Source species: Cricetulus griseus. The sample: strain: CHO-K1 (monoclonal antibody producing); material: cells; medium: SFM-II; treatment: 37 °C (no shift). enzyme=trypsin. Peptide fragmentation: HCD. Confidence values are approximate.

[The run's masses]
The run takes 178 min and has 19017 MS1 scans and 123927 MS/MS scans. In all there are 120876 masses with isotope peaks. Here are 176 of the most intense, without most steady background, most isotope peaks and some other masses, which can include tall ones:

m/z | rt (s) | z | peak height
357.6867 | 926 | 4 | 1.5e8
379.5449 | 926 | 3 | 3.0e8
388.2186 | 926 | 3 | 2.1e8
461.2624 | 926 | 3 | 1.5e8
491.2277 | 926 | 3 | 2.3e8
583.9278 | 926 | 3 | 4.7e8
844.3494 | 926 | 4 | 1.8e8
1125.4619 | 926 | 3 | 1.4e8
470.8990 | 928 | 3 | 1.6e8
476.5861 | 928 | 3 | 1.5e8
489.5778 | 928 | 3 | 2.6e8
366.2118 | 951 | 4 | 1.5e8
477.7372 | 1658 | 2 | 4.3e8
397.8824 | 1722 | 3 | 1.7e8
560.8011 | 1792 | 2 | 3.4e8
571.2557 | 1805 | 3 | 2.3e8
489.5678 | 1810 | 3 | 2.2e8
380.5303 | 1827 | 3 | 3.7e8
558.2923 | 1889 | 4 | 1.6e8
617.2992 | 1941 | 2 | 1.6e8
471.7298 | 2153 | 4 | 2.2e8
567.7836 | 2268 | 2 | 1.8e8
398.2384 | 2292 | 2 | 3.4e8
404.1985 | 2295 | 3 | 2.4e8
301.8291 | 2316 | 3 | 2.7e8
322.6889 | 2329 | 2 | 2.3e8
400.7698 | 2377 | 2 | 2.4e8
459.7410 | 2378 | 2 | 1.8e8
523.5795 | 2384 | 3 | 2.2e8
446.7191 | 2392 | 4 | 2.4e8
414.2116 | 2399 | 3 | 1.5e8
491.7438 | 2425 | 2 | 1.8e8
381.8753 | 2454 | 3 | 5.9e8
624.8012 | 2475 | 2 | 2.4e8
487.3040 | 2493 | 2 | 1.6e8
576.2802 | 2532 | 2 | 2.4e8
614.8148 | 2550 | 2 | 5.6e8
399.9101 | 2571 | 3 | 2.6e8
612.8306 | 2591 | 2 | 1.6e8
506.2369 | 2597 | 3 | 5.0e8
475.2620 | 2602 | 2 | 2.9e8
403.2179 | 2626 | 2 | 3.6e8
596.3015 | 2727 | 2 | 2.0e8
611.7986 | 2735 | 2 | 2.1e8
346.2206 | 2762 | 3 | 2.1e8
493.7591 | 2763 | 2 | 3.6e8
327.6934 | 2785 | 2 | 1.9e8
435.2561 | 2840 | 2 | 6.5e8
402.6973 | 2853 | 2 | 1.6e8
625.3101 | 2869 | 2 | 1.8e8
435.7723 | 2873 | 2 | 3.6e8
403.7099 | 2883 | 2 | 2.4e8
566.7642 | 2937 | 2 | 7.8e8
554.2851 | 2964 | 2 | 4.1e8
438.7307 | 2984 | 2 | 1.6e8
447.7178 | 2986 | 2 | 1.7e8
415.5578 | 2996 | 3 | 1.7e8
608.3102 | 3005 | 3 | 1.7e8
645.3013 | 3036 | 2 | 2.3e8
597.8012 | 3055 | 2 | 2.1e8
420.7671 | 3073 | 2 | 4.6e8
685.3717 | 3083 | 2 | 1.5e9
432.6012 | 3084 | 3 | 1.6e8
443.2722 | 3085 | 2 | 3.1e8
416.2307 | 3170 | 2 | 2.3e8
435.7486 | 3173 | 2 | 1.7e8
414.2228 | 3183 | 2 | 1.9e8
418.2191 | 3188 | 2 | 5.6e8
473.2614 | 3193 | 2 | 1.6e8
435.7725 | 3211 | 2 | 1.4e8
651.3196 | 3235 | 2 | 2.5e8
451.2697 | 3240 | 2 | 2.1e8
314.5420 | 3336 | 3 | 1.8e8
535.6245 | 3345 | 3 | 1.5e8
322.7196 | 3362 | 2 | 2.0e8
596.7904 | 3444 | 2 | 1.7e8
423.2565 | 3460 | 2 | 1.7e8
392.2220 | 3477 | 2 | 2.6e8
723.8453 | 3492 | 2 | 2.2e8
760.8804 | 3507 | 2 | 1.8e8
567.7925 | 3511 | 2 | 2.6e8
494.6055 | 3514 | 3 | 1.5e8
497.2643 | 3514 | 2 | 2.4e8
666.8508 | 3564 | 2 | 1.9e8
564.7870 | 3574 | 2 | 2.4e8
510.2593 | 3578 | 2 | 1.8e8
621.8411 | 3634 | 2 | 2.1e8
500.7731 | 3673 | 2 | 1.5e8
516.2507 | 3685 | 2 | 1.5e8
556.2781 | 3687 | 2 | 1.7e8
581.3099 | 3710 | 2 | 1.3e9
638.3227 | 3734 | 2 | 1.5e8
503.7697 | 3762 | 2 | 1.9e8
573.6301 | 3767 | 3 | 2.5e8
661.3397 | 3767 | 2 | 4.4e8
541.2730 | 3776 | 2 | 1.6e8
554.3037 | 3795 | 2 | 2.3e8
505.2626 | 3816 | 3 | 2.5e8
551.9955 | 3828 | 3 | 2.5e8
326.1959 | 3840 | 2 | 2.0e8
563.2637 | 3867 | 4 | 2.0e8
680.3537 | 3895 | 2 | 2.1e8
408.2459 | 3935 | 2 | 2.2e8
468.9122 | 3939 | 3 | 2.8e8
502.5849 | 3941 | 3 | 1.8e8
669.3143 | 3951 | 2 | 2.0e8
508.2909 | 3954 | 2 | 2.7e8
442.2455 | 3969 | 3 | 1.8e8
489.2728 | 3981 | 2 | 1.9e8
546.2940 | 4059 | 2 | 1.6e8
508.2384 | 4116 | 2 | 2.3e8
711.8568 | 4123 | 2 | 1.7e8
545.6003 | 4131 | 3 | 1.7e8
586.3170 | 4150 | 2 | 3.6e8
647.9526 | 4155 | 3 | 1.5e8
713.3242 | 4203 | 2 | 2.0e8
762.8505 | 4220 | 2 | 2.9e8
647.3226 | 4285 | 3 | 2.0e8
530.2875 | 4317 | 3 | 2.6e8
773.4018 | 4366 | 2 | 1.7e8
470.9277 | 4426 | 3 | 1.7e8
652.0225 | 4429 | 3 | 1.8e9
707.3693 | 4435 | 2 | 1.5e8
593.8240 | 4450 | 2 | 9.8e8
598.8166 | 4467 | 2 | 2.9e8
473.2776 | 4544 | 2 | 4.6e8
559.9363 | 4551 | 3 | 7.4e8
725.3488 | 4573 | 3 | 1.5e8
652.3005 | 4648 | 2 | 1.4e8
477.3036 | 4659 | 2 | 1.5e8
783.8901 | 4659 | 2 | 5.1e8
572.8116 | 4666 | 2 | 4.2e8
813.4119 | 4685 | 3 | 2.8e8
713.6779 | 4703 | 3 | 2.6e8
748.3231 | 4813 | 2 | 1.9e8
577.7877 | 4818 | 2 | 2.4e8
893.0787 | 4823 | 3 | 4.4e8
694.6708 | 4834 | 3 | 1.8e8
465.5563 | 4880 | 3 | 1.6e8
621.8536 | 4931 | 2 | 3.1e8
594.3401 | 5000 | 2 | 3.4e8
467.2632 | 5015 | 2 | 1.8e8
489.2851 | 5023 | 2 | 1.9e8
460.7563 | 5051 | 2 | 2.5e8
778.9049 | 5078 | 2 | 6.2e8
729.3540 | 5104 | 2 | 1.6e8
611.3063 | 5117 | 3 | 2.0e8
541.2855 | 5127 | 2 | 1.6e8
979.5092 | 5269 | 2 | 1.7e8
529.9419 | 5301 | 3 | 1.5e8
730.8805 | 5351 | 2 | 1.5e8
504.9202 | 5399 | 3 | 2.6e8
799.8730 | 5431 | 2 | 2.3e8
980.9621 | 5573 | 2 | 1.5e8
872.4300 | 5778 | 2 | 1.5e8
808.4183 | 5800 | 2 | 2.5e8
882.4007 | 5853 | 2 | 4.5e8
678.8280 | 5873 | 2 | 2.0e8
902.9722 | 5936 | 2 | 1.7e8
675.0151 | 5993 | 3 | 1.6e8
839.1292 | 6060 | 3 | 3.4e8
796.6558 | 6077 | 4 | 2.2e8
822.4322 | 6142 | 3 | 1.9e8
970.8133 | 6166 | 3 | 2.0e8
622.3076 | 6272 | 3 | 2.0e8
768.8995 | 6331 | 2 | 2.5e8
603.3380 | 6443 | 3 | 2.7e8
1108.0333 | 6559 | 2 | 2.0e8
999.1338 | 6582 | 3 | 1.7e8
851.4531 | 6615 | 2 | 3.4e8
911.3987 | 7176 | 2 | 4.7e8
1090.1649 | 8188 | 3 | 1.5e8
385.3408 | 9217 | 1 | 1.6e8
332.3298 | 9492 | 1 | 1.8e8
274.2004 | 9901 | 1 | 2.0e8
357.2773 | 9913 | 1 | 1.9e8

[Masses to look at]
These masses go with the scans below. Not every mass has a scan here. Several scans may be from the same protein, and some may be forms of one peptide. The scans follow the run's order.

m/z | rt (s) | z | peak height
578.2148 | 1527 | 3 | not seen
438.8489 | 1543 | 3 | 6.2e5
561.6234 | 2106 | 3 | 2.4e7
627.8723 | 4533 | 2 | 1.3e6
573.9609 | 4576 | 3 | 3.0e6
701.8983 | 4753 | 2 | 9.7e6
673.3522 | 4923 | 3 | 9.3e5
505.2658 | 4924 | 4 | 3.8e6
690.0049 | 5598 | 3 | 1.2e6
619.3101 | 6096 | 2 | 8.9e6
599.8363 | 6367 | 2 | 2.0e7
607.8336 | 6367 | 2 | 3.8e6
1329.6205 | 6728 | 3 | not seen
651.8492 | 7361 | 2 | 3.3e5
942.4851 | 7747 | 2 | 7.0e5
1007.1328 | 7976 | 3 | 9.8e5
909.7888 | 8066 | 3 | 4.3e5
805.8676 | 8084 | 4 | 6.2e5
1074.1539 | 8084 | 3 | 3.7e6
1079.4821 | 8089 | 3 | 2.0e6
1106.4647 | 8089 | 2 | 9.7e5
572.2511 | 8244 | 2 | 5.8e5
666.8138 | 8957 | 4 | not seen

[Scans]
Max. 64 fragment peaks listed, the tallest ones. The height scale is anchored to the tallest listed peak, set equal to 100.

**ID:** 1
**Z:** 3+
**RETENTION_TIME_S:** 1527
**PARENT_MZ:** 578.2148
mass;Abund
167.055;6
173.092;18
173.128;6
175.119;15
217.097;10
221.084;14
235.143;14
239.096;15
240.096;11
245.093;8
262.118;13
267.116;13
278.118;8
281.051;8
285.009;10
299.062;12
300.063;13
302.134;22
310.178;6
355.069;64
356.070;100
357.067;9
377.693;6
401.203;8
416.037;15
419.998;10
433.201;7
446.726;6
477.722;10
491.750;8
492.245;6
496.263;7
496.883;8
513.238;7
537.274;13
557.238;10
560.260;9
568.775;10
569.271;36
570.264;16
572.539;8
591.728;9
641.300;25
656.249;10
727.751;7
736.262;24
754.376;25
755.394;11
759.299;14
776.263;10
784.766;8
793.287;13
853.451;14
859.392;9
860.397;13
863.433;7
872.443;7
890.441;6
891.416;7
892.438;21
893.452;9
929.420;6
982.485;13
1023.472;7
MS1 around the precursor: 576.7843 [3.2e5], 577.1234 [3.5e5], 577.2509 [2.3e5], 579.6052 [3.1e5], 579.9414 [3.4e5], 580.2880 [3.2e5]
Peak labels: {"b2-NH3+": 245.093, "b2+": 262.118, "y2+": 310.178, "y4+": 557.238, "parent-NH3+++": 572.539, "y10++": 591.728, "y11++": 656.249, "y12-NH3++": 727.751, "y12++": 736.262, "y6+": 759.299, "b13-H2O++": 784.766, "y13++": 793.287}
Peptide call: FNC[Carbamidomethyl]EDNGHSDSC[Carbamidomethyl]YK
Reliability: good, 90%

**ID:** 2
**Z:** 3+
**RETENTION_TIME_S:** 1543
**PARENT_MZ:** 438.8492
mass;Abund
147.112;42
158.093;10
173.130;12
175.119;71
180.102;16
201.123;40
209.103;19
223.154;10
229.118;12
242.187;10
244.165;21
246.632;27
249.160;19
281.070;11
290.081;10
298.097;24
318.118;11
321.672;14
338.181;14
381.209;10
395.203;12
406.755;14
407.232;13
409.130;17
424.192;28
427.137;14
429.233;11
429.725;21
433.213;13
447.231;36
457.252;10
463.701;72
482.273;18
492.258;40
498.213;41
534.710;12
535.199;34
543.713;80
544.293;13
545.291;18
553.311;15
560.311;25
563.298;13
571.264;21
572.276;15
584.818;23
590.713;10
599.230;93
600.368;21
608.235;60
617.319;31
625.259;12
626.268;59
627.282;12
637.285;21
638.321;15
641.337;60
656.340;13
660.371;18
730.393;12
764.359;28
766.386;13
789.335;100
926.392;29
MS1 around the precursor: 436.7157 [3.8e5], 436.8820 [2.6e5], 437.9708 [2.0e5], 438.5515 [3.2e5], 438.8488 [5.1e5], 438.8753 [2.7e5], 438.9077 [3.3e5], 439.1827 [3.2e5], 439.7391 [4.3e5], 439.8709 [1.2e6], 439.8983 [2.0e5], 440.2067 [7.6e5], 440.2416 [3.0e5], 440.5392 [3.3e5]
Peak labels: {"y1-NH3+": 158.093, "y1+": 175.119, "a2+": 201.123, "b2+": 229.118, "int(EC[Carbamidomethyl])": 290.081, "int(C[Carbamidomethyl]H)": 298.097, "y2+": 338.181, "int(EC[Carbamidomethyl]H-H2O)": 409.130, "int(EC[Carbamidomethyl]H)": 427.137, "y6++": 463.701, "y3+": 498.213, "y7-NH3++": 535.199, "y7++": 543.713, "y8-H2O++": 599.230, "y8++": 608.235, "y4+": 626.268, "y5+": 789.335, "y6+": 926.392}
Peptide call: VEC[Carbamidomethyl]HYQC[Carbamidomethyl]YR
Reliability: firm, 99%

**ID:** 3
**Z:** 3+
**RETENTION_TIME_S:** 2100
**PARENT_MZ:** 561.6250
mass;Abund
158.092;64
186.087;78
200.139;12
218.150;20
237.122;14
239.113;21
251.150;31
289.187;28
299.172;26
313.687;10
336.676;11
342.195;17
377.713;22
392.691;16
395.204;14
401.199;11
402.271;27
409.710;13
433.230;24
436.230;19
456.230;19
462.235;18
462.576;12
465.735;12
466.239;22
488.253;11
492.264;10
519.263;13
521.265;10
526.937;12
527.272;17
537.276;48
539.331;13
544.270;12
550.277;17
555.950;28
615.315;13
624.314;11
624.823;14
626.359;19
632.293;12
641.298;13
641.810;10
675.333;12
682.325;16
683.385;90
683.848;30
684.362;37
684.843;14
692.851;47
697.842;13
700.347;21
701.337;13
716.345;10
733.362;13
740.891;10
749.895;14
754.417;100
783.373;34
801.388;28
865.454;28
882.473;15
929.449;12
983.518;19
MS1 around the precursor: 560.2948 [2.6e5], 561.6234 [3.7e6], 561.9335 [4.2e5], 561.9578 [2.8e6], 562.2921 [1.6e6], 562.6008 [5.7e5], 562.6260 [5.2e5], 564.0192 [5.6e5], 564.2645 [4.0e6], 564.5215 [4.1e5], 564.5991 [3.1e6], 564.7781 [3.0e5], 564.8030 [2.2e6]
Peak labels: {"a2+": 158.092, "b2+": 186.087, "y2-H2O+": 200.139, "y2+": 218.150, "int(HT)": 239.113, "int(IH)": 251.150, "y3+": 289.187, "b3+": 299.172, "y6++": 313.687, "y7++": 342.195, "y8++": 377.713, "b7-NH3++": 392.691, "int(GSHL)": 395.204, "b7++": 401.199, "y4+": 402.271, "y9-NH3++": 433.230, "b4+": 436.230, "b8-H2O++": 456.230, "y13+++": 462.235, "y10++": 492.264, "b5-H2O+": 519.263, "b5+": 537.276, "y5+": 539.331, "parent-NH3+++": 555.950, "y12-H2O++": 615.315, "y12++": 624.314, "y6+": 626.359, "b12-H2O++": 632.293, "b12++": 641.298, "b6-H2O+": 682.325, "y7+": 683.385, "y13-H2O++": 683.848, "y13++": 692.851, "b13++": 697.842, "b6+": 700.347, "b14++": 733.362, "y14-NH3++": 740.891, "y8+": 754.417, "b7-H2O+": 783.373, "b7+": 801.388, "y9-NH3+": 865.454, "y9+": 882.473, "b8+": 929.449, "y10+": 983.518}
Peptide call: NAIHTYTQAGSHLAAK
Reliability: firm, 99%

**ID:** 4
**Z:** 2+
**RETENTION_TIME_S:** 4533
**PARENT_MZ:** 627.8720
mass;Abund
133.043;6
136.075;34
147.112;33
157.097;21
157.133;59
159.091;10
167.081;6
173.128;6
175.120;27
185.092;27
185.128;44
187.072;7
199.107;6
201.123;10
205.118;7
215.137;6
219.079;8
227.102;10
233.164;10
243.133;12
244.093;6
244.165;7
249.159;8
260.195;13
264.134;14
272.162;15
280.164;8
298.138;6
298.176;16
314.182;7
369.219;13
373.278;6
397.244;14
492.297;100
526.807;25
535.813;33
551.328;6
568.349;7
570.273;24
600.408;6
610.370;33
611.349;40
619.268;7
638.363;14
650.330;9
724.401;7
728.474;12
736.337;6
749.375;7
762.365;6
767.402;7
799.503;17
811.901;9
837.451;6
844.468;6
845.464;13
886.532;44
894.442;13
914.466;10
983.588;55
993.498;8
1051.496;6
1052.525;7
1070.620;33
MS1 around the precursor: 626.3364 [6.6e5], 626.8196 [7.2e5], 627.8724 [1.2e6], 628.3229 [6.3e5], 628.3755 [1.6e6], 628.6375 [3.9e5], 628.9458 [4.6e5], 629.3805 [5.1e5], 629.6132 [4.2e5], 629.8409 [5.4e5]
Peak labels: {"y1+": 147.112, "int(SP-CO)": 157.097, "a2+": 157.133, "int(SP-H2O)": 167.081, "int(LS-CO)": 173.128, "int(SP)": 185.092, "b2+": 185.128, "int(LS)": 201.123, "a3+": 244.165, "y2+": 260.195, "b3+": 272.162, "int(LSP-H2O)": 280.164, "int(LSP)": 298.176, "b4+": 369.219, "y3+": 373.278, "y9++": 492.297, "y10-H2O++": 526.807, "y10++": 535.813, "y5+": 600.408, "y6+": 728.474, "y7+": 799.503, "y8+": 886.532, "y9+": 983.588, "y10+": 1070.620}
Peptide call: ALSPSAQNLLLK
Reliability: firm, 99%

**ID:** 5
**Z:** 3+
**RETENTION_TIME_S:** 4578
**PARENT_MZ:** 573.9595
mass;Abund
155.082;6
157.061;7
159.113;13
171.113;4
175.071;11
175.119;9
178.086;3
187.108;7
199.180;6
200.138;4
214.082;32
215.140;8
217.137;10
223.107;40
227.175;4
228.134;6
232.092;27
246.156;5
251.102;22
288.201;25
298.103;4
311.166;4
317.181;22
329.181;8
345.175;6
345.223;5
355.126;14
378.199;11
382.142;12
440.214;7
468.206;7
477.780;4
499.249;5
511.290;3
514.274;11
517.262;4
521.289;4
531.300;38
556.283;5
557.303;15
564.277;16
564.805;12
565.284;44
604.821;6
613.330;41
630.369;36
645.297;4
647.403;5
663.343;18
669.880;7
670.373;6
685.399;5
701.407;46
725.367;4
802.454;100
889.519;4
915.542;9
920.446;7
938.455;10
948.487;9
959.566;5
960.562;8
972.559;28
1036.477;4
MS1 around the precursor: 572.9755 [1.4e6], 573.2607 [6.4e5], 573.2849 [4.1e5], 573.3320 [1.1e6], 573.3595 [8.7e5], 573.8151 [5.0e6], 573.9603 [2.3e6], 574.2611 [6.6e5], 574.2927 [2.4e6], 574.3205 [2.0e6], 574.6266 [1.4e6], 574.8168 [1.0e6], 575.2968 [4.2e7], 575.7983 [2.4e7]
Peak labels: {"y1+": 175.119, "a2+": 223.107, "b2+": 251.102, "y2+": 288.201, "b3+": 382.142, "y9++": 514.274, "y10-NH3++": 556.283, "y5+": 557.303, "y10++": 564.805, "y11-NH3++": 604.821, "y11++": 613.330, "y6+": 685.399}
Peptide call: SYMIPTNDLKPGDLR
Reliability: firm, 99%

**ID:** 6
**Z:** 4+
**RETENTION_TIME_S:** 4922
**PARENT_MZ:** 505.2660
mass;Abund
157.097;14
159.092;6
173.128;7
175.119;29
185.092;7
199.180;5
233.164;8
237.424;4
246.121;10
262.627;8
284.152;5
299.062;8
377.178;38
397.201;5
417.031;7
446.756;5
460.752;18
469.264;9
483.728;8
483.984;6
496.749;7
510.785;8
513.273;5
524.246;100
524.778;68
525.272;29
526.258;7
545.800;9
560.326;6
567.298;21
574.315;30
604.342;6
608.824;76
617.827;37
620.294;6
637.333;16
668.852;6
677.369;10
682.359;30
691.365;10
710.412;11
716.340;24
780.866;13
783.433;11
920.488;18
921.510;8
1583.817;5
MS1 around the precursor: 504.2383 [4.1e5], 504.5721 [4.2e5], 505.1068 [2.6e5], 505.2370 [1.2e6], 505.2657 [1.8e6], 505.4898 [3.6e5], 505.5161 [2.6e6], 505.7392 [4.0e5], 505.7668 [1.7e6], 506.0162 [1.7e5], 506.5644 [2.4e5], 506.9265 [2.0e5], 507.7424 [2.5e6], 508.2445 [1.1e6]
Peak labels: {"a2+": 173.128, "y1+": 175.119, "y4++": 262.627, "y3+": 377.178, "b8++": 460.752, "y4+": 524.246, "b9++": 524.778, "b10++": 574.315, "b11-H2O++": 608.824, "b11++": 617.827, "y5+": 637.333, "b12-H2O++": 682.359, "b12++": 691.365, "b7+": 783.433, "b8+": 920.488}
Peptide call: SLRPESLHQVSFLFSDR
Reliability: firm, 99%

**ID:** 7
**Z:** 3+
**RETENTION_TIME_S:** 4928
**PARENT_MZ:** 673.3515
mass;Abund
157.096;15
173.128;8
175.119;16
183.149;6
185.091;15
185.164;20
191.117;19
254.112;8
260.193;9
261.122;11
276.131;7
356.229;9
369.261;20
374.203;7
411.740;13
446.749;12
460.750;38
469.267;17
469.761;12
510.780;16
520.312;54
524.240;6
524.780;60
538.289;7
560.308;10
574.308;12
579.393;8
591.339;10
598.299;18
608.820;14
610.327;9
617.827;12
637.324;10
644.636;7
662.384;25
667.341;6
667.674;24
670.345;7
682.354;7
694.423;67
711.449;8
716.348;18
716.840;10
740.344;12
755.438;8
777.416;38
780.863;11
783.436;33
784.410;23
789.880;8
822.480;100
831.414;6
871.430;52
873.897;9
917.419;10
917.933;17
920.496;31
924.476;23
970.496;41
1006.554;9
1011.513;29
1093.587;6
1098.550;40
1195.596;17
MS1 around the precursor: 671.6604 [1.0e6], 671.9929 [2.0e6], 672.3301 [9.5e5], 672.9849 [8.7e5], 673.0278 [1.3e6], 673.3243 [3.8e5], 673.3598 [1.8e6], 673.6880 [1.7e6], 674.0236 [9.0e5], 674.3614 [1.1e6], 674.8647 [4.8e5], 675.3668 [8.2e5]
Same neutral mass as scan 6, at another charge and at about the same time. Recurring here: scan 6's b8+, b8++, b9++, b10++, b11++, y1+, y4+ and y5+.
Peak labels: {"a2+": 173.128, "y1+": 175.119, "y4-NH3++": 254.112, "b8++": 460.750, "y4+": 524.240, "b9++": 524.780, "b10++": 574.308, "b11-H2O++": 608.820, "b11++": 617.827, "y5+": 637.324, "parent-H2O+++": 667.341, "parent-NH3+++": 667.674, "b6+": 670.345, "b12-H2O++": 682.354, "a7+": 755.438, "b7+": 783.436, "y6+": 784.410, "y14++": 831.414, "y7+": 871.430, "b8+": 920.496, "y8+": 970.496, "y9+": 1098.550}
Peptide call: SLRPESLHQVSFLFSDR
Reliability: firm, 99%

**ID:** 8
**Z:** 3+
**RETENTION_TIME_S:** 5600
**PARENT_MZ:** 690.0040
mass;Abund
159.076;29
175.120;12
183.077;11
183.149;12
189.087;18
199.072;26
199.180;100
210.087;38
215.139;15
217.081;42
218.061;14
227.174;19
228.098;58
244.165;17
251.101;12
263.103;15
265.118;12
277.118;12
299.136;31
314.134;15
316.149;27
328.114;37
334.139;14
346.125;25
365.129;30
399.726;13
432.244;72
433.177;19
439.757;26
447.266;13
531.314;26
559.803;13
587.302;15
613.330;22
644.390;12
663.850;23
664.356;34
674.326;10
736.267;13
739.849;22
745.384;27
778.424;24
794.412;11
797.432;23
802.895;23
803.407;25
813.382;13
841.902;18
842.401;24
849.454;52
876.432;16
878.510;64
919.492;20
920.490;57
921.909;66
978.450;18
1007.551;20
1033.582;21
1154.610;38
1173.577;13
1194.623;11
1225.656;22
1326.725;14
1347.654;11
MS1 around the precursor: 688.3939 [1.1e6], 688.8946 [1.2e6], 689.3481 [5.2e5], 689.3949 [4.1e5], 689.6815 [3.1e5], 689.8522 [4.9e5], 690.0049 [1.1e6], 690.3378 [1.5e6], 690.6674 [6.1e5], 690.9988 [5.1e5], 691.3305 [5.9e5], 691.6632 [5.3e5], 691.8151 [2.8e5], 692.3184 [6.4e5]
Peak labels: {"b2+": 159.076, "b3-H2O+": 228.098, "b4-H2O+": 299.136, "int(AFD)": 334.139, "y4+": 432.244, "y8++": 439.757, "int(PHIV)": 447.266, "y5+": 531.314, "y11++": 613.330, "y6+": 644.390, "y12++": 663.850, "y12++ iso1": 664.356, "y13++": 745.384, "y14++": 802.895, "y15++": 876.432, "y8+": 878.510, "y9+": 1007.551, "y10+": 1154.610, "y11+": 1225.656, "y12+": 1326.725}
Peptide call: ASSAFDYTAFEPHIVPSTK
Reliability: firm, 99%

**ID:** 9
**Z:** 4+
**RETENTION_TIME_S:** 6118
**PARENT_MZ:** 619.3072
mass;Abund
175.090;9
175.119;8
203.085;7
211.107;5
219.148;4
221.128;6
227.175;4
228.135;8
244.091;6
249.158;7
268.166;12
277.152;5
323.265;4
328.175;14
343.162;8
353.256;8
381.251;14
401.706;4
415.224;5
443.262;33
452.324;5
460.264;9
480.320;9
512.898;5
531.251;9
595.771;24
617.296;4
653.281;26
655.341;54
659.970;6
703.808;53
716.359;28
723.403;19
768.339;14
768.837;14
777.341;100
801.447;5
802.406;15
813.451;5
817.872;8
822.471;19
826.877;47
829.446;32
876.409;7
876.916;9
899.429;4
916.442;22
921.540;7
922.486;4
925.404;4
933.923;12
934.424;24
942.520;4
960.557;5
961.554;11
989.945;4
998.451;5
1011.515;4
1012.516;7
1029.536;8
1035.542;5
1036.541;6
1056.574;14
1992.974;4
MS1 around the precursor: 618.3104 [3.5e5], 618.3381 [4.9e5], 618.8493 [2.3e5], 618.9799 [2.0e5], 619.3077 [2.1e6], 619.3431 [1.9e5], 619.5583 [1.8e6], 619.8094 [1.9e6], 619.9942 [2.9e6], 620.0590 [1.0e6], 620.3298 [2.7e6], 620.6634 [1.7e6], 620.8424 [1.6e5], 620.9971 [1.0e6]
Peak labels: {"int(MA-CO)": 175.090, "y1+": 175.119, "int(MA)": 203.085, "int(LL)": 227.175, "int(VQ)": 228.135, "int(QD)": 244.091, "b3+": 268.166, "int(VQD)": 343.162, "a4+": 353.256, "b4+": 381.251, "a5+": 452.324, "y3+": 460.264, "b5+": 480.320, "y8++": 531.251, "y9++": 595.771, "y10++": 653.281, "y11++": 703.808, "b7+": 723.403, "y12-H2O++": 768.339, "y12-NH3++": 768.837, "y12++": 777.341, "y13-H2O++": 817.872, "b8+": 822.471, "y13++": 826.877, "y14++": 876.409, "y14++ iso1": 876.916, "b9+": 921.540, "y15-NH3++": 925.404, "y15++": 933.923, "y15++ iso1": 934.424}
Peptide call: GPLLVQDVVFTDEMAHFDRER
Reliability: firm, 99%
Likely co-fragmented peptide: DKFPEVIINFPDPAQK (3+), giving y4+ 443.262, b5+ 617.296, y6+ 655.341, b6+ 716.359, y7+ 802.406, b7+ 829.446, y9+ 1029.536, b9+ 1056.574

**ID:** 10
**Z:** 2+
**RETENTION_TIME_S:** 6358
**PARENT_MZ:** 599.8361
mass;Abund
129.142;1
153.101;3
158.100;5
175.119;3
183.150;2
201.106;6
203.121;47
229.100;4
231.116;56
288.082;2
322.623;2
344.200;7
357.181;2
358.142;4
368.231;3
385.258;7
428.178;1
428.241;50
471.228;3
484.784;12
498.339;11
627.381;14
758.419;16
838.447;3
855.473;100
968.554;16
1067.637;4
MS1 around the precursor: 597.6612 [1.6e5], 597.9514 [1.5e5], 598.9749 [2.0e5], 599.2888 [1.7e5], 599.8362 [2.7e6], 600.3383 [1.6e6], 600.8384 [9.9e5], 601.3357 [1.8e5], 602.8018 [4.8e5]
Peak labels: {"y1+": 175.119, "int(PM-CO)": 201.106, "a2+": 203.121, "int(PM)": 229.100, "b2+": 231.116, "b3+": 344.200, "int(PME)": 358.142, "y3-NH3+": 368.231, "y3+": 385.258, "y7++": 428.241, "int(LPME)": 471.228, "y8++": 484.784, "y4+": 498.339, "y5+": 627.381, "y6+": 758.419, "y7-NH3+": 838.447, "y7+": 855.473, "y8+": 968.554, "y9+": 1067.637}
Peptide call: MVLPMELPIR
Reliability: firm, 99%

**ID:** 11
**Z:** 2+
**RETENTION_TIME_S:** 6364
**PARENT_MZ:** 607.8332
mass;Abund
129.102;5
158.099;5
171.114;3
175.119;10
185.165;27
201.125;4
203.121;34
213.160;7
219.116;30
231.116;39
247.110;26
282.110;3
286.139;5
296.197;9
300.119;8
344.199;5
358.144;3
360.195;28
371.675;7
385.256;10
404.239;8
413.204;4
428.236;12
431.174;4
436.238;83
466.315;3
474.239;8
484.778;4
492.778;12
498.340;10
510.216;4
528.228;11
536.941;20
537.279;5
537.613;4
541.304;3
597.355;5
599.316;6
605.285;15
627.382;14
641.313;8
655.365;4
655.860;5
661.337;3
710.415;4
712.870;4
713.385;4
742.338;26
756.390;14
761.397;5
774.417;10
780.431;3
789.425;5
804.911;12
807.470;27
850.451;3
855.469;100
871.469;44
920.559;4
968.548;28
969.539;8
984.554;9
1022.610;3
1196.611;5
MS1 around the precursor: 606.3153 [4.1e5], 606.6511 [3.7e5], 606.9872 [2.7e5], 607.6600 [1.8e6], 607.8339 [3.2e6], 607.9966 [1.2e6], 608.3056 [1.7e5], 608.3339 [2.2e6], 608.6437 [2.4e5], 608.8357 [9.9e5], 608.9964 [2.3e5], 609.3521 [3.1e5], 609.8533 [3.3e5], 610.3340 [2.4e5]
Compared with scan 10, the neutral mass is about 15.99 Da heavier. The peaks in common include scan 10's b2+, b3+, y1+, y3+, y4+ and y5+. Moved by the same mass, divided by the ion's charge: that scan's y6+ to 774.417, y7+ to 871.469, y7++ to 436.238, y8+ to 984.554, y8++ to 492.778.
Peak labels: {"y1+": 175.119, "a2+": 203.121, "b2+": 231.116, "b3+": 344.199, "y3+": 385.256, "y7-CH4SO++": 404.239, "y7++": 436.238, "y8++": 492.778, "y4+": 498.340, "parent-NH3++": 599.316, "y5+": 627.382, "y6-CH4SO+": 710.415, "y6+": 774.417, "y7-CH4SO+": 807.470, "y7+": 871.469, "y8-CH4SO+": 920.559, "y8+": 984.554}
Peptide call: MVLPM[Oxidation]ELPIR
Reliability: firm, 99%
Likely co-fragmented peptide: VLPSDLDLLLHMNNAR (3+), giving b2+ 213.160, y4+ 474.239, y5+ 605.285, y6+ 742.338, y10+ 1196.611

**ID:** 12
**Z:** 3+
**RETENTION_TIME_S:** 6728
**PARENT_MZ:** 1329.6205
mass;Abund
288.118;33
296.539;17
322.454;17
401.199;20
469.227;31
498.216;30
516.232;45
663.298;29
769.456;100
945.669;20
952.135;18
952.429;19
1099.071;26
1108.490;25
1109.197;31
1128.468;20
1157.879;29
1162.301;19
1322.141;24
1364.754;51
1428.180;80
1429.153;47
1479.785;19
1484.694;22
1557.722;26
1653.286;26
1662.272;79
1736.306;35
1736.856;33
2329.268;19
Peak labels: {"b3+": 288.118, "b4+": 401.199, "int(PLEE)": 469.227, "b5-H2O+": 498.216, "b5+": 516.232, "b6+": 663.298, "y8+": 769.456, "y28++": 1322.141, "y15+": 1364.754, "y30++": 1428.180, "y16+": 1479.785, "y34-H2O++": 1653.286, "y34++": 1662.272}
Peptide call: SAELDFPLEEPDSMGGDSGSLDEKDPLGGEAAPGALGQVK with an M+1 precursor
Reliability: tentative, 60%

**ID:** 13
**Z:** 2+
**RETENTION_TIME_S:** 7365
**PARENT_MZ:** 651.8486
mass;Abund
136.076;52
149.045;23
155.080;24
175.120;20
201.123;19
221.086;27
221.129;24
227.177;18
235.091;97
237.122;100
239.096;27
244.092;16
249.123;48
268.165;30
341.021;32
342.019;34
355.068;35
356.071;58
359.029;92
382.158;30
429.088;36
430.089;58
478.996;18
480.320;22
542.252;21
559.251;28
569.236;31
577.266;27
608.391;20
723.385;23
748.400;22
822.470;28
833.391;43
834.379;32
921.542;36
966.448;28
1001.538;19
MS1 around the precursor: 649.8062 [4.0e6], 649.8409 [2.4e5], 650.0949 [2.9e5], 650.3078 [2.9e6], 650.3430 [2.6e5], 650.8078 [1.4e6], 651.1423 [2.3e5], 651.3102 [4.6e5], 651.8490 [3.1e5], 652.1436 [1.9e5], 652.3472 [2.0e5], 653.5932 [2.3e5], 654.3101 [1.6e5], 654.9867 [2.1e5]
Compared with scan 9, the neutral mass is about 1171.52 Da lighter. The peaks in common include that scan's b3+, b5+, b8+ and b9+.
Peak labels: {"b2+": 155.080, "y2+": 235.091, "b3+": 268.165, "y3+": 382.158, "b5+": 480.320, "b8+": 822.470, "b9+": 921.542}
Peptide call: GPLLVQDVVFTD
Reliability: firm, 99%

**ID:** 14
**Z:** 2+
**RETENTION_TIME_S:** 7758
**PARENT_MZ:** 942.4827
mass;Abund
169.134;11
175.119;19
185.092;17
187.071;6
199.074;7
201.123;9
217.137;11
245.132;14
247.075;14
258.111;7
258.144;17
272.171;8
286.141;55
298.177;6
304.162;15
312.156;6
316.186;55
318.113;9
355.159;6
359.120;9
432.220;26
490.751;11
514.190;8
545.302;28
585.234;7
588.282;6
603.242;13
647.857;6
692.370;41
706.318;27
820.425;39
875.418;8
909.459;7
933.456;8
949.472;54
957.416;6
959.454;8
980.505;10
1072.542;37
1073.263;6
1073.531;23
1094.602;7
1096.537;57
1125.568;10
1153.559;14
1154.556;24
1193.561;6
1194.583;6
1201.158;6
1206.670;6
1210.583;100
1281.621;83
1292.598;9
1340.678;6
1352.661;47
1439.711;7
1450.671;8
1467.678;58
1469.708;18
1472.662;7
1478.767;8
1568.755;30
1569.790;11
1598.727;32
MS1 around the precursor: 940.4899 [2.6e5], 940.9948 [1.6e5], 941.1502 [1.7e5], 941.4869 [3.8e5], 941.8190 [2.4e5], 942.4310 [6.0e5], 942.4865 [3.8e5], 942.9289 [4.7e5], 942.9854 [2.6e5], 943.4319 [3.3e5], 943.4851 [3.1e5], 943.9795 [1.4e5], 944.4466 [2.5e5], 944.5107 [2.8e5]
Peak labels: {"y2-H2O+": 201.123, "a2+": 217.137, "b2+": 245.132, "y3-H2O+": 298.177, "y3+": 316.186, "y15++": 820.425, "b8+": 875.418, "b10+": 1125.568, "b11-H2O+": 1194.583, "y12+": 1352.661, "y13+": 1439.711, "b13+": 1469.708, "b14+": 1568.755}
Peptide call: MLISSEDVLHSWAVPSL
Reliability: good, 85%

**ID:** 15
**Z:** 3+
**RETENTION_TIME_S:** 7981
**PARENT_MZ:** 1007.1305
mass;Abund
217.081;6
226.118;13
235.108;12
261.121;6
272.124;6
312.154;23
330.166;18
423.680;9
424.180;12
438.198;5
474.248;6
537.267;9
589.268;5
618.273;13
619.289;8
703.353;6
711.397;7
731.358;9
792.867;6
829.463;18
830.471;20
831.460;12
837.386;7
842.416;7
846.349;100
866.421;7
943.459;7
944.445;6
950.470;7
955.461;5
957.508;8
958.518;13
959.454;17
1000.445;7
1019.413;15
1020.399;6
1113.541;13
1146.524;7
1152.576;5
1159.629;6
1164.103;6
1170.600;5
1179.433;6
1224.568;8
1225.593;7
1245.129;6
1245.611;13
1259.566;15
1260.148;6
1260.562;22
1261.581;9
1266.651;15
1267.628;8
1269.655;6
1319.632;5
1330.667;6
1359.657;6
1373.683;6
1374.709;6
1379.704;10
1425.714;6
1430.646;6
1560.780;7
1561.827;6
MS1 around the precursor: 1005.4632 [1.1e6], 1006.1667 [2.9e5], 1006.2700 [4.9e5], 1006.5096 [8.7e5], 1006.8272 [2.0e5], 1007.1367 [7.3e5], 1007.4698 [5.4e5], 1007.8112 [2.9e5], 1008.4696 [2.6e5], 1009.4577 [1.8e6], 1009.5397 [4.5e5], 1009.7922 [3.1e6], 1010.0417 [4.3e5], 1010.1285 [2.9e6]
Peak labels: {"b2+": 217.081, "b3-H2O+": 312.154, "b3+": 330.166, "y7++": 423.680, "int(PDPQ)": 438.198, "y4+": 474.248, "int(IYPY)": 537.267, "y5+": 589.268, "int(PYLED)": 618.273, "int(PYLEDI)": 731.358, "y13++": 792.867, "y7+": 846.349, "b7+": 866.421, "y16++": 955.461, "y8+": 959.454, "y10+": 1260.562}
Peptide call: DTIYPYLEDIPDPQVN[Deamidated]WIPC[Carbamidomethyl]DNANR
Reliability: tentative, 40%
Alternatives: DTIYPYLEDIPDPQ[Deamidated]VNWIPC[Carbamidomethyl]DNANR (speculative, 35%); DTIYPYLEDIPDPQVNWIPC[Carbamidomethyl]DNANR with an M+1 precursor (speculative, 5%)

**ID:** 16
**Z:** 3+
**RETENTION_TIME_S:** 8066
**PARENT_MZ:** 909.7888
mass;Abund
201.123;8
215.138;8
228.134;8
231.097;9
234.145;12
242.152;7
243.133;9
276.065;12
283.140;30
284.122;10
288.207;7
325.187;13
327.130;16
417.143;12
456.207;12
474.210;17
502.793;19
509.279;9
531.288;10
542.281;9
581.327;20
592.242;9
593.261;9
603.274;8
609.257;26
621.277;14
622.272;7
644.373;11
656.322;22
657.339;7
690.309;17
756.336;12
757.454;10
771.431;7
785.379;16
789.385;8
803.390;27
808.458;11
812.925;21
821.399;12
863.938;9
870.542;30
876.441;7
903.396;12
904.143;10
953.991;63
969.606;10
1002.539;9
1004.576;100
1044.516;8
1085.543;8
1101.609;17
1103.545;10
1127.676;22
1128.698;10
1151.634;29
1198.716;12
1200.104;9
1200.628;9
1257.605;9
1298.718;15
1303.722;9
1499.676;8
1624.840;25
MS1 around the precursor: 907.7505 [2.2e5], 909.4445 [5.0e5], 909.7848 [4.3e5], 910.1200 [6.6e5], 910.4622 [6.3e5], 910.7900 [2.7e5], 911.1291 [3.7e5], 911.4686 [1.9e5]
Peak labels: {"int(SL)": 201.123, "int(LE-CO)": 215.138, "int(VQ)": 228.134, "y2+": 234.145, "int(LE)": 243.133, "int(PGQ)": 283.140, "int(PVQ)": 325.187, "int(PND)": 327.130, "b5-H2O+": 456.207, "b5+": 474.210, "y9++": 502.793, "y5+": 581.327, "b6-H2O+": 603.274, "b6+": 621.277, "b7-H2O+": 690.309, "b8-H2O+": 803.390, "y7+": 808.458, "y14++": 812.925, "b8+": 821.399, "y17++": 953.991, "y9+": 1004.576, "b11-H2O+": 1085.543, "b11+": 1103.545, "y10+": 1151.634, "y11+": 1298.718, "y14+": 1624.840}
Peptide call: SGSLEFSIPGQPNDFFPVQVSFISK
Reliability: good, 90%

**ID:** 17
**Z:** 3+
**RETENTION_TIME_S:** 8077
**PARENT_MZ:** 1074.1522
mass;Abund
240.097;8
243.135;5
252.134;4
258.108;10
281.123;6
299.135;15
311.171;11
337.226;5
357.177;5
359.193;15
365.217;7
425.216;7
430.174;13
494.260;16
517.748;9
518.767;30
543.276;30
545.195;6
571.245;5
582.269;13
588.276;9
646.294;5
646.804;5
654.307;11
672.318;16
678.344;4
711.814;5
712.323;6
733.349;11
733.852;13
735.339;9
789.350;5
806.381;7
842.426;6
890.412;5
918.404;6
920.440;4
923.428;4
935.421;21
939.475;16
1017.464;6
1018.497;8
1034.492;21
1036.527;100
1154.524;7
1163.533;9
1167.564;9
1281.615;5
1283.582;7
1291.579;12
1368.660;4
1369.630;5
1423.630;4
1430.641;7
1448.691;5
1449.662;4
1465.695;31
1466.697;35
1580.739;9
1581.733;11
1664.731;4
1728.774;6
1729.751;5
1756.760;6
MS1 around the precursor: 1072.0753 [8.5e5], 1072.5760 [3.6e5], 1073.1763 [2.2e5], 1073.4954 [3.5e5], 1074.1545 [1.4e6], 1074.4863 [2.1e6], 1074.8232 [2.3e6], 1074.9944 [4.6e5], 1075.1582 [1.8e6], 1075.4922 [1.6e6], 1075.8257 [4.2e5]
Peak labels: {"int(EQ-H2O)": 240.097, "int(IE)": 243.135, "int(PPG)": 252.134, "int(EQ)": 258.108, "int(PSN-H2O)": 281.123, "int(PSN)": 299.135, "b3+": 311.171, "int(VEQ)": 357.177, "y3+": 359.193, "int(PPGI)": 365.217, "b4+": 425.216, "int(PSNM)": 430.174, "int(PPGIE)": 494.260, "y10++": 518.767, "y5+": 543.276, "b5-NH3+": 571.245, "b5+": 588.276, "y6-H2O+": 654.307, "y6+": 672.318, "y14++": 733.349, "y14++ iso1": 733.852, "b6+": 735.339, "b7-NH3+": 789.350, "b7+": 806.381, "y8+": 842.426, "b8-NH3+": 918.404, "b8+": 935.421, "y9+": 939.475, "b9-NH3+": 1017.464, "b9+": 1034.492, "y10+": 1036.527, "b10+": 1163.533, "y11+": 1167.564, "y12+": 1281.615, "b11+": 1291.579, "y13+": 1368.660, "y14+": 1465.695, "y14+ iso1": 1466.697, "y15+": 1580.739, "y15+ iso1": 1581.733}
Peptide call: NPVNYFAEVEQMAFDPSNMPPGIEPSPDK
Reliability: firm, 99%

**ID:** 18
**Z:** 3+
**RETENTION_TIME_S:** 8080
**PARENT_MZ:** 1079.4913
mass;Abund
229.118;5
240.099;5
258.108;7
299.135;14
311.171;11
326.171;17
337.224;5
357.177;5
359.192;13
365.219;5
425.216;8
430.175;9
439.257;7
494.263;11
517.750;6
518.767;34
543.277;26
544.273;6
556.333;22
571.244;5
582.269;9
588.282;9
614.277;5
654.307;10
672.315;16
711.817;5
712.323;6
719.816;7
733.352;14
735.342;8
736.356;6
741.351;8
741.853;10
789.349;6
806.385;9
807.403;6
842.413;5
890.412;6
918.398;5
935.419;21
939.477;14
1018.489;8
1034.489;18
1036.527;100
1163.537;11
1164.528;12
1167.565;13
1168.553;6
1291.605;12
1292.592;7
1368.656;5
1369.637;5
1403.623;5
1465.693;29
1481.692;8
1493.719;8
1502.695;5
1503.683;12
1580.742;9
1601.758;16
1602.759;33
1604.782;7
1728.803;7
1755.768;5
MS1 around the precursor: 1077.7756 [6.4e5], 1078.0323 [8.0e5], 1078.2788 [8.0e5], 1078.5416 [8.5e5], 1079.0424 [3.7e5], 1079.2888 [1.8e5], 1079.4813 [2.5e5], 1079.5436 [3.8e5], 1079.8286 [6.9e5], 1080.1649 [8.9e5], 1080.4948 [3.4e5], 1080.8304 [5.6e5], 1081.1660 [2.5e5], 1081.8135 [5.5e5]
Compared with scan 17, this peptide measures about 16.02 Da heavier. Recurring here: that scan's y9+, y10+, y10++, y11+, y13+, y14+, y14++ and y15+.
Peak labels: {"int(EV)": 229.118, "int(EQ-H2O)": 240.099, "int(EQ)": 258.108, "int(PSN)": 299.135, "b3+": 311.171, "int(VEQ)": 357.177, "y3+": 359.192, "int(PPGI)": 365.219, "b4+": 425.216, "int(PSNM)": 430.175, "int(PPGIE)": 494.263, "y10++": 518.767, "y5+": 543.277, "b5-NH3+": 571.244, "b5+": 588.282, "y6-H2O+": 654.307, "y6+": 672.315, "y14++": 733.352, "b6+": 735.342, "b7-NH3+": 789.349, "b7+": 806.385, "y8+": 842.413, "b8-NH3+": 918.398, "b8+": 935.419, "y9+": 939.477, "b9+": 1034.489, "y10+": 1036.527, "b10+": 1163.537, "y11+": 1167.565, "b11+": 1291.605, "y13+": 1368.656, "y14+": 1465.693, "y15+": 1580.742}
Peptide call: NPVNYFAEVEQM[Oxidation]AFDPSNMPPGIEPSPDK
Reliability: firm, 98%

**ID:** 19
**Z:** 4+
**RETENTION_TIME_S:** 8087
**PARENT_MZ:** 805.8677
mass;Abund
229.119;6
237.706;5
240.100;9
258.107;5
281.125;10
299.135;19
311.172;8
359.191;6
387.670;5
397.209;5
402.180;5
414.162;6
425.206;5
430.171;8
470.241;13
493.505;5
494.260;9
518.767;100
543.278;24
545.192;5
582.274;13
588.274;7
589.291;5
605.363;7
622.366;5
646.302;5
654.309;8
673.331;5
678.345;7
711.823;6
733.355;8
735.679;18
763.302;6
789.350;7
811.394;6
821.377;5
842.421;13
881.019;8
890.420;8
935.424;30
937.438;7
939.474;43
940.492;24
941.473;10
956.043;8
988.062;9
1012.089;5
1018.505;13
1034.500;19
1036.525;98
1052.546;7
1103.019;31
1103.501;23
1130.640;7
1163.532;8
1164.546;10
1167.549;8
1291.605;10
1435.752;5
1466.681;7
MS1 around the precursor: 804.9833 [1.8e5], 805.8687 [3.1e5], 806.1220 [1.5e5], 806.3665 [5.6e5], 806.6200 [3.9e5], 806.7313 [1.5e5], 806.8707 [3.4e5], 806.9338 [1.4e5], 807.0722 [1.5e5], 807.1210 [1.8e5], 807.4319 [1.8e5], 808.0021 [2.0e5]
The same neutral mass as scan 17, at another charge and at about the same time. Shared peaks include that scan's b11+, y3+, y5+, y8+, y9+, y10+, y10++ and y14++.
Peak labels: {"int(EV)": 229.119, "int(EQ)": 258.107, "int(PSN-H2O)": 281.125, "int(PSN)": 299.135, "b3+": 311.172, "y3+": 359.191, "int(PGIE)": 397.209, "int(DPSN)": 414.162, "b4+": 425.206, "int(PSNM)": 430.171, "y9++": 470.241, "int(PPGIE)": 494.260, "y10++": 518.767, "y5+": 543.278, "b5+": 588.274, "y6-H2O+": 654.309, "y14++": 733.355, "b7-NH3+": 789.350, "y8+": 842.421, "b8+": 935.424, "y9+": 939.474, "y10-H2O+": 1018.505, "b9+": 1034.500, "y10+": 1036.525, "b10+": 1163.532, "b11+": 1291.605}
Peptide call: NPVNYFAEVEQMAFDPSNMPPGIEPSPDK
Reliability: firm, 99%

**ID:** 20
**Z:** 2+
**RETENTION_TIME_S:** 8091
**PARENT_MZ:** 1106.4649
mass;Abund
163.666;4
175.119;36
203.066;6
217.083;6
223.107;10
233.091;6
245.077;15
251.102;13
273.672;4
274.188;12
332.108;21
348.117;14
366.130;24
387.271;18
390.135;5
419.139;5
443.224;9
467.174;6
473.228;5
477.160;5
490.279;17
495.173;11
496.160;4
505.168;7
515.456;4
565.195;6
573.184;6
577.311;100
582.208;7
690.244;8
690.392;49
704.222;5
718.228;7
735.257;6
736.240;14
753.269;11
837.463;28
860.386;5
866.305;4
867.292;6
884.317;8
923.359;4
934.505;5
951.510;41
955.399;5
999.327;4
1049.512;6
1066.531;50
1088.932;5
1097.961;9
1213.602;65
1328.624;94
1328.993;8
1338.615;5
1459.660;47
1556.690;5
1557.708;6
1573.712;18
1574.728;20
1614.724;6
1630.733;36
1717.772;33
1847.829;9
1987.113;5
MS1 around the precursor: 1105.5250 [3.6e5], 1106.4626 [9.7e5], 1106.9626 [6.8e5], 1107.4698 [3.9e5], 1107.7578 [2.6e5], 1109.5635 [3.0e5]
Peak labels: {"y1+": 175.119, "int(SD)": 203.066, "int(ES)": 217.083, "a2+": 223.107, "b2-H2O+": 233.091, "int(DE)": 245.077, "b2+": 251.102, "y2+": 274.188, "int(SDE)": 332.108, "b3-H2O+": 348.117, "b3+": 366.130, "y3+": 387.271, "int(SDES)": 419.139, "a4+": 467.174, "b4-H2O+": 477.160, "y4+": 490.279, "b4+": 495.173, "y5+": 577.311, "b5+": 582.208, "y6+": 690.392, "b7-H2O+": 735.257, "b7-NH3+": 736.240, "b7+": 753.269, "y7+": 837.463, "b8-H2O+": 866.305, "b8-NH3+": 867.292, "b8+": 884.317, "y8+": 951.510, "b9+": 999.327, "y9-NH3+": 1049.512, "y9+": 1066.531, "parent-NH3++": 1097.961, "y10+": 1213.602, "y11+": 1328.624, "y12+": 1459.660, "y13-NH3+": 1556.690, "y13+": 1573.712, "y13+ iso1": 1574.728, "y14+": 1630.733, "y15+": 1717.772}
Peptide call: YSDESGNMDFDNFISCLVR
Reliability: firm, 99%

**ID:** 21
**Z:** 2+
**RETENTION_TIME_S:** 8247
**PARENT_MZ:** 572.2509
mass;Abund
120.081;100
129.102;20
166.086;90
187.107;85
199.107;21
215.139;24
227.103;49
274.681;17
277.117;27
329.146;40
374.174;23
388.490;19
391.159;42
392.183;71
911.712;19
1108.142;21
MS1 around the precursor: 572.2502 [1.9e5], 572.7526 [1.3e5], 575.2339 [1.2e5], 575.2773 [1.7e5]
Peak labels: {"F immonium": 120.081, "y1+": 166.086, "b2+": 215.139}
Peptide call: LTNHQSHC[Carbamidomethyl]F
Reliability: tentative, 40%

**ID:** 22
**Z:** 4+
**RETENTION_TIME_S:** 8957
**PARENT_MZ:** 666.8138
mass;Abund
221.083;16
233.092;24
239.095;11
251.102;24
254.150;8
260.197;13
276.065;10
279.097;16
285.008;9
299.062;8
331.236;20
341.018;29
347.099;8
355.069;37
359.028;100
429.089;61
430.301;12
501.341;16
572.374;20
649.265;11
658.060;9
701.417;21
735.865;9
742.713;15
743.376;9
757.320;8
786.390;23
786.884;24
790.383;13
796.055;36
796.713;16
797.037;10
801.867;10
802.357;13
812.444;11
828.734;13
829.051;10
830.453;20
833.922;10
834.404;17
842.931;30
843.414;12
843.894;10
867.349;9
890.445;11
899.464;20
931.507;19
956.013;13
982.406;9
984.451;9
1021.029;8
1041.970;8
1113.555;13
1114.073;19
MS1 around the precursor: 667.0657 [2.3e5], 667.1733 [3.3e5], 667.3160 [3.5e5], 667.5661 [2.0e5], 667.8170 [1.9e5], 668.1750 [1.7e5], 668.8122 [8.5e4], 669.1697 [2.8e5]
Peak labels: nothing assigned
Peptide call: unknown

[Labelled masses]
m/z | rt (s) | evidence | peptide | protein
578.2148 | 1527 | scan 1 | FNC[Carbamidomethyl]EDNGHSDSC[Carbamidomethyl]YK | Cytochrome c oxidase assembly factor 7 (G3GW05)
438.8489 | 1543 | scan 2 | VEC[Carbamidomethyl]HYQC[Carbamidomethyl]YR | Cytochrome c oxidase assembly factor 7 (G3GW05)
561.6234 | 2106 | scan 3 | NAIHTYTQAGSHLAAK | Cat
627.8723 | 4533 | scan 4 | ALSPSAQNLLLK | Gba
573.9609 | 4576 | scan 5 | SYMIPTNDLKPGDLR | COX2
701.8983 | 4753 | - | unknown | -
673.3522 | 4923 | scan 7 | SLRPESLHQVSFLFSDR | Cat
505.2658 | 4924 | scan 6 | SLRPESLHQVSFLFSDR | Cat
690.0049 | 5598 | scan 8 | ASSAFDYTAFEPHIVPSTK | Surf2
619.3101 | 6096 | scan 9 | GPLLVQDVVFTDEMAHFDRER | Cat
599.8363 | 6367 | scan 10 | MVLPMELPIR | COX2
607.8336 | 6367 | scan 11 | MVLPM[Oxidation]ELPIR | COX2
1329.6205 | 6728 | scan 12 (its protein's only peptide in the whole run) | SAELDFPLEEPDSMGGDSGSLDEKDPLGGEAAPGALGQVK with an M+1 precursor (uncertain) | Dgcr8, if the peptide is right (rests on one peptide)
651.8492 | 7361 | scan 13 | GPLLVQDVVFTD | Cat
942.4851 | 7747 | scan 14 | MLISSEDVLHSWAVPSL | COX2
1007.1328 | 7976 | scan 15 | DTIYPYLEDIPDPQVN[Deamidated]WIPC[Carbamidomethyl]DNANR (only a guess) | Vnn1, if the peptide is right
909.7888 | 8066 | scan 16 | SGSLEFSIPGQPNDFFPVQVSFISK | Arcn1
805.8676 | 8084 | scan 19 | NPVNYFAEVEQMAFDPSNMPPGIEPSPDK | Cat
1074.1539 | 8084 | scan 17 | NPVNYFAEVEQMAFDPSNMPPGIEPSPDK | Cat
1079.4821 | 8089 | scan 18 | NPVNYFAEVEQM[Oxidation]AFDPSNMPPGIEPSPDK | Cat
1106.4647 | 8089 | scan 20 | YSDESGNMDFDNFISCLVR | Calpain, small subunit 1 (A0A8C2MLT8)
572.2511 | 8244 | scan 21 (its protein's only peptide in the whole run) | LTNHQSHC[Carbamidomethyl]F (only a guess) | 3-keto-steroid reductase (G3HQK2), if the peptide is right (rests on one peptide)
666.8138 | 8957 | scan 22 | unknown | -

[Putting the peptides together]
- Scans 1 and 2: 2 peptides of Cytochrome c oxidase assembly factor 7 (LOC100756398, G3GW05). These scans cover residues 22-30 and 60-73 of its 231 residues.
- Scans 3, 6, 7, 9, 13, 17, 18 and 19: 5 peptides of Catalase (Cat, G3GYY6). These scans cover residues 76-96, 215-231, 349-377 and 535-550 of its 555 residues.
- Scans 5, 10, 11 and 14: 3 peptides of Cytochrome c oxidase subunit 2 (COX2, Q8WBA9). These scans cover residues 120-134 and 142-168 of its 227 residues.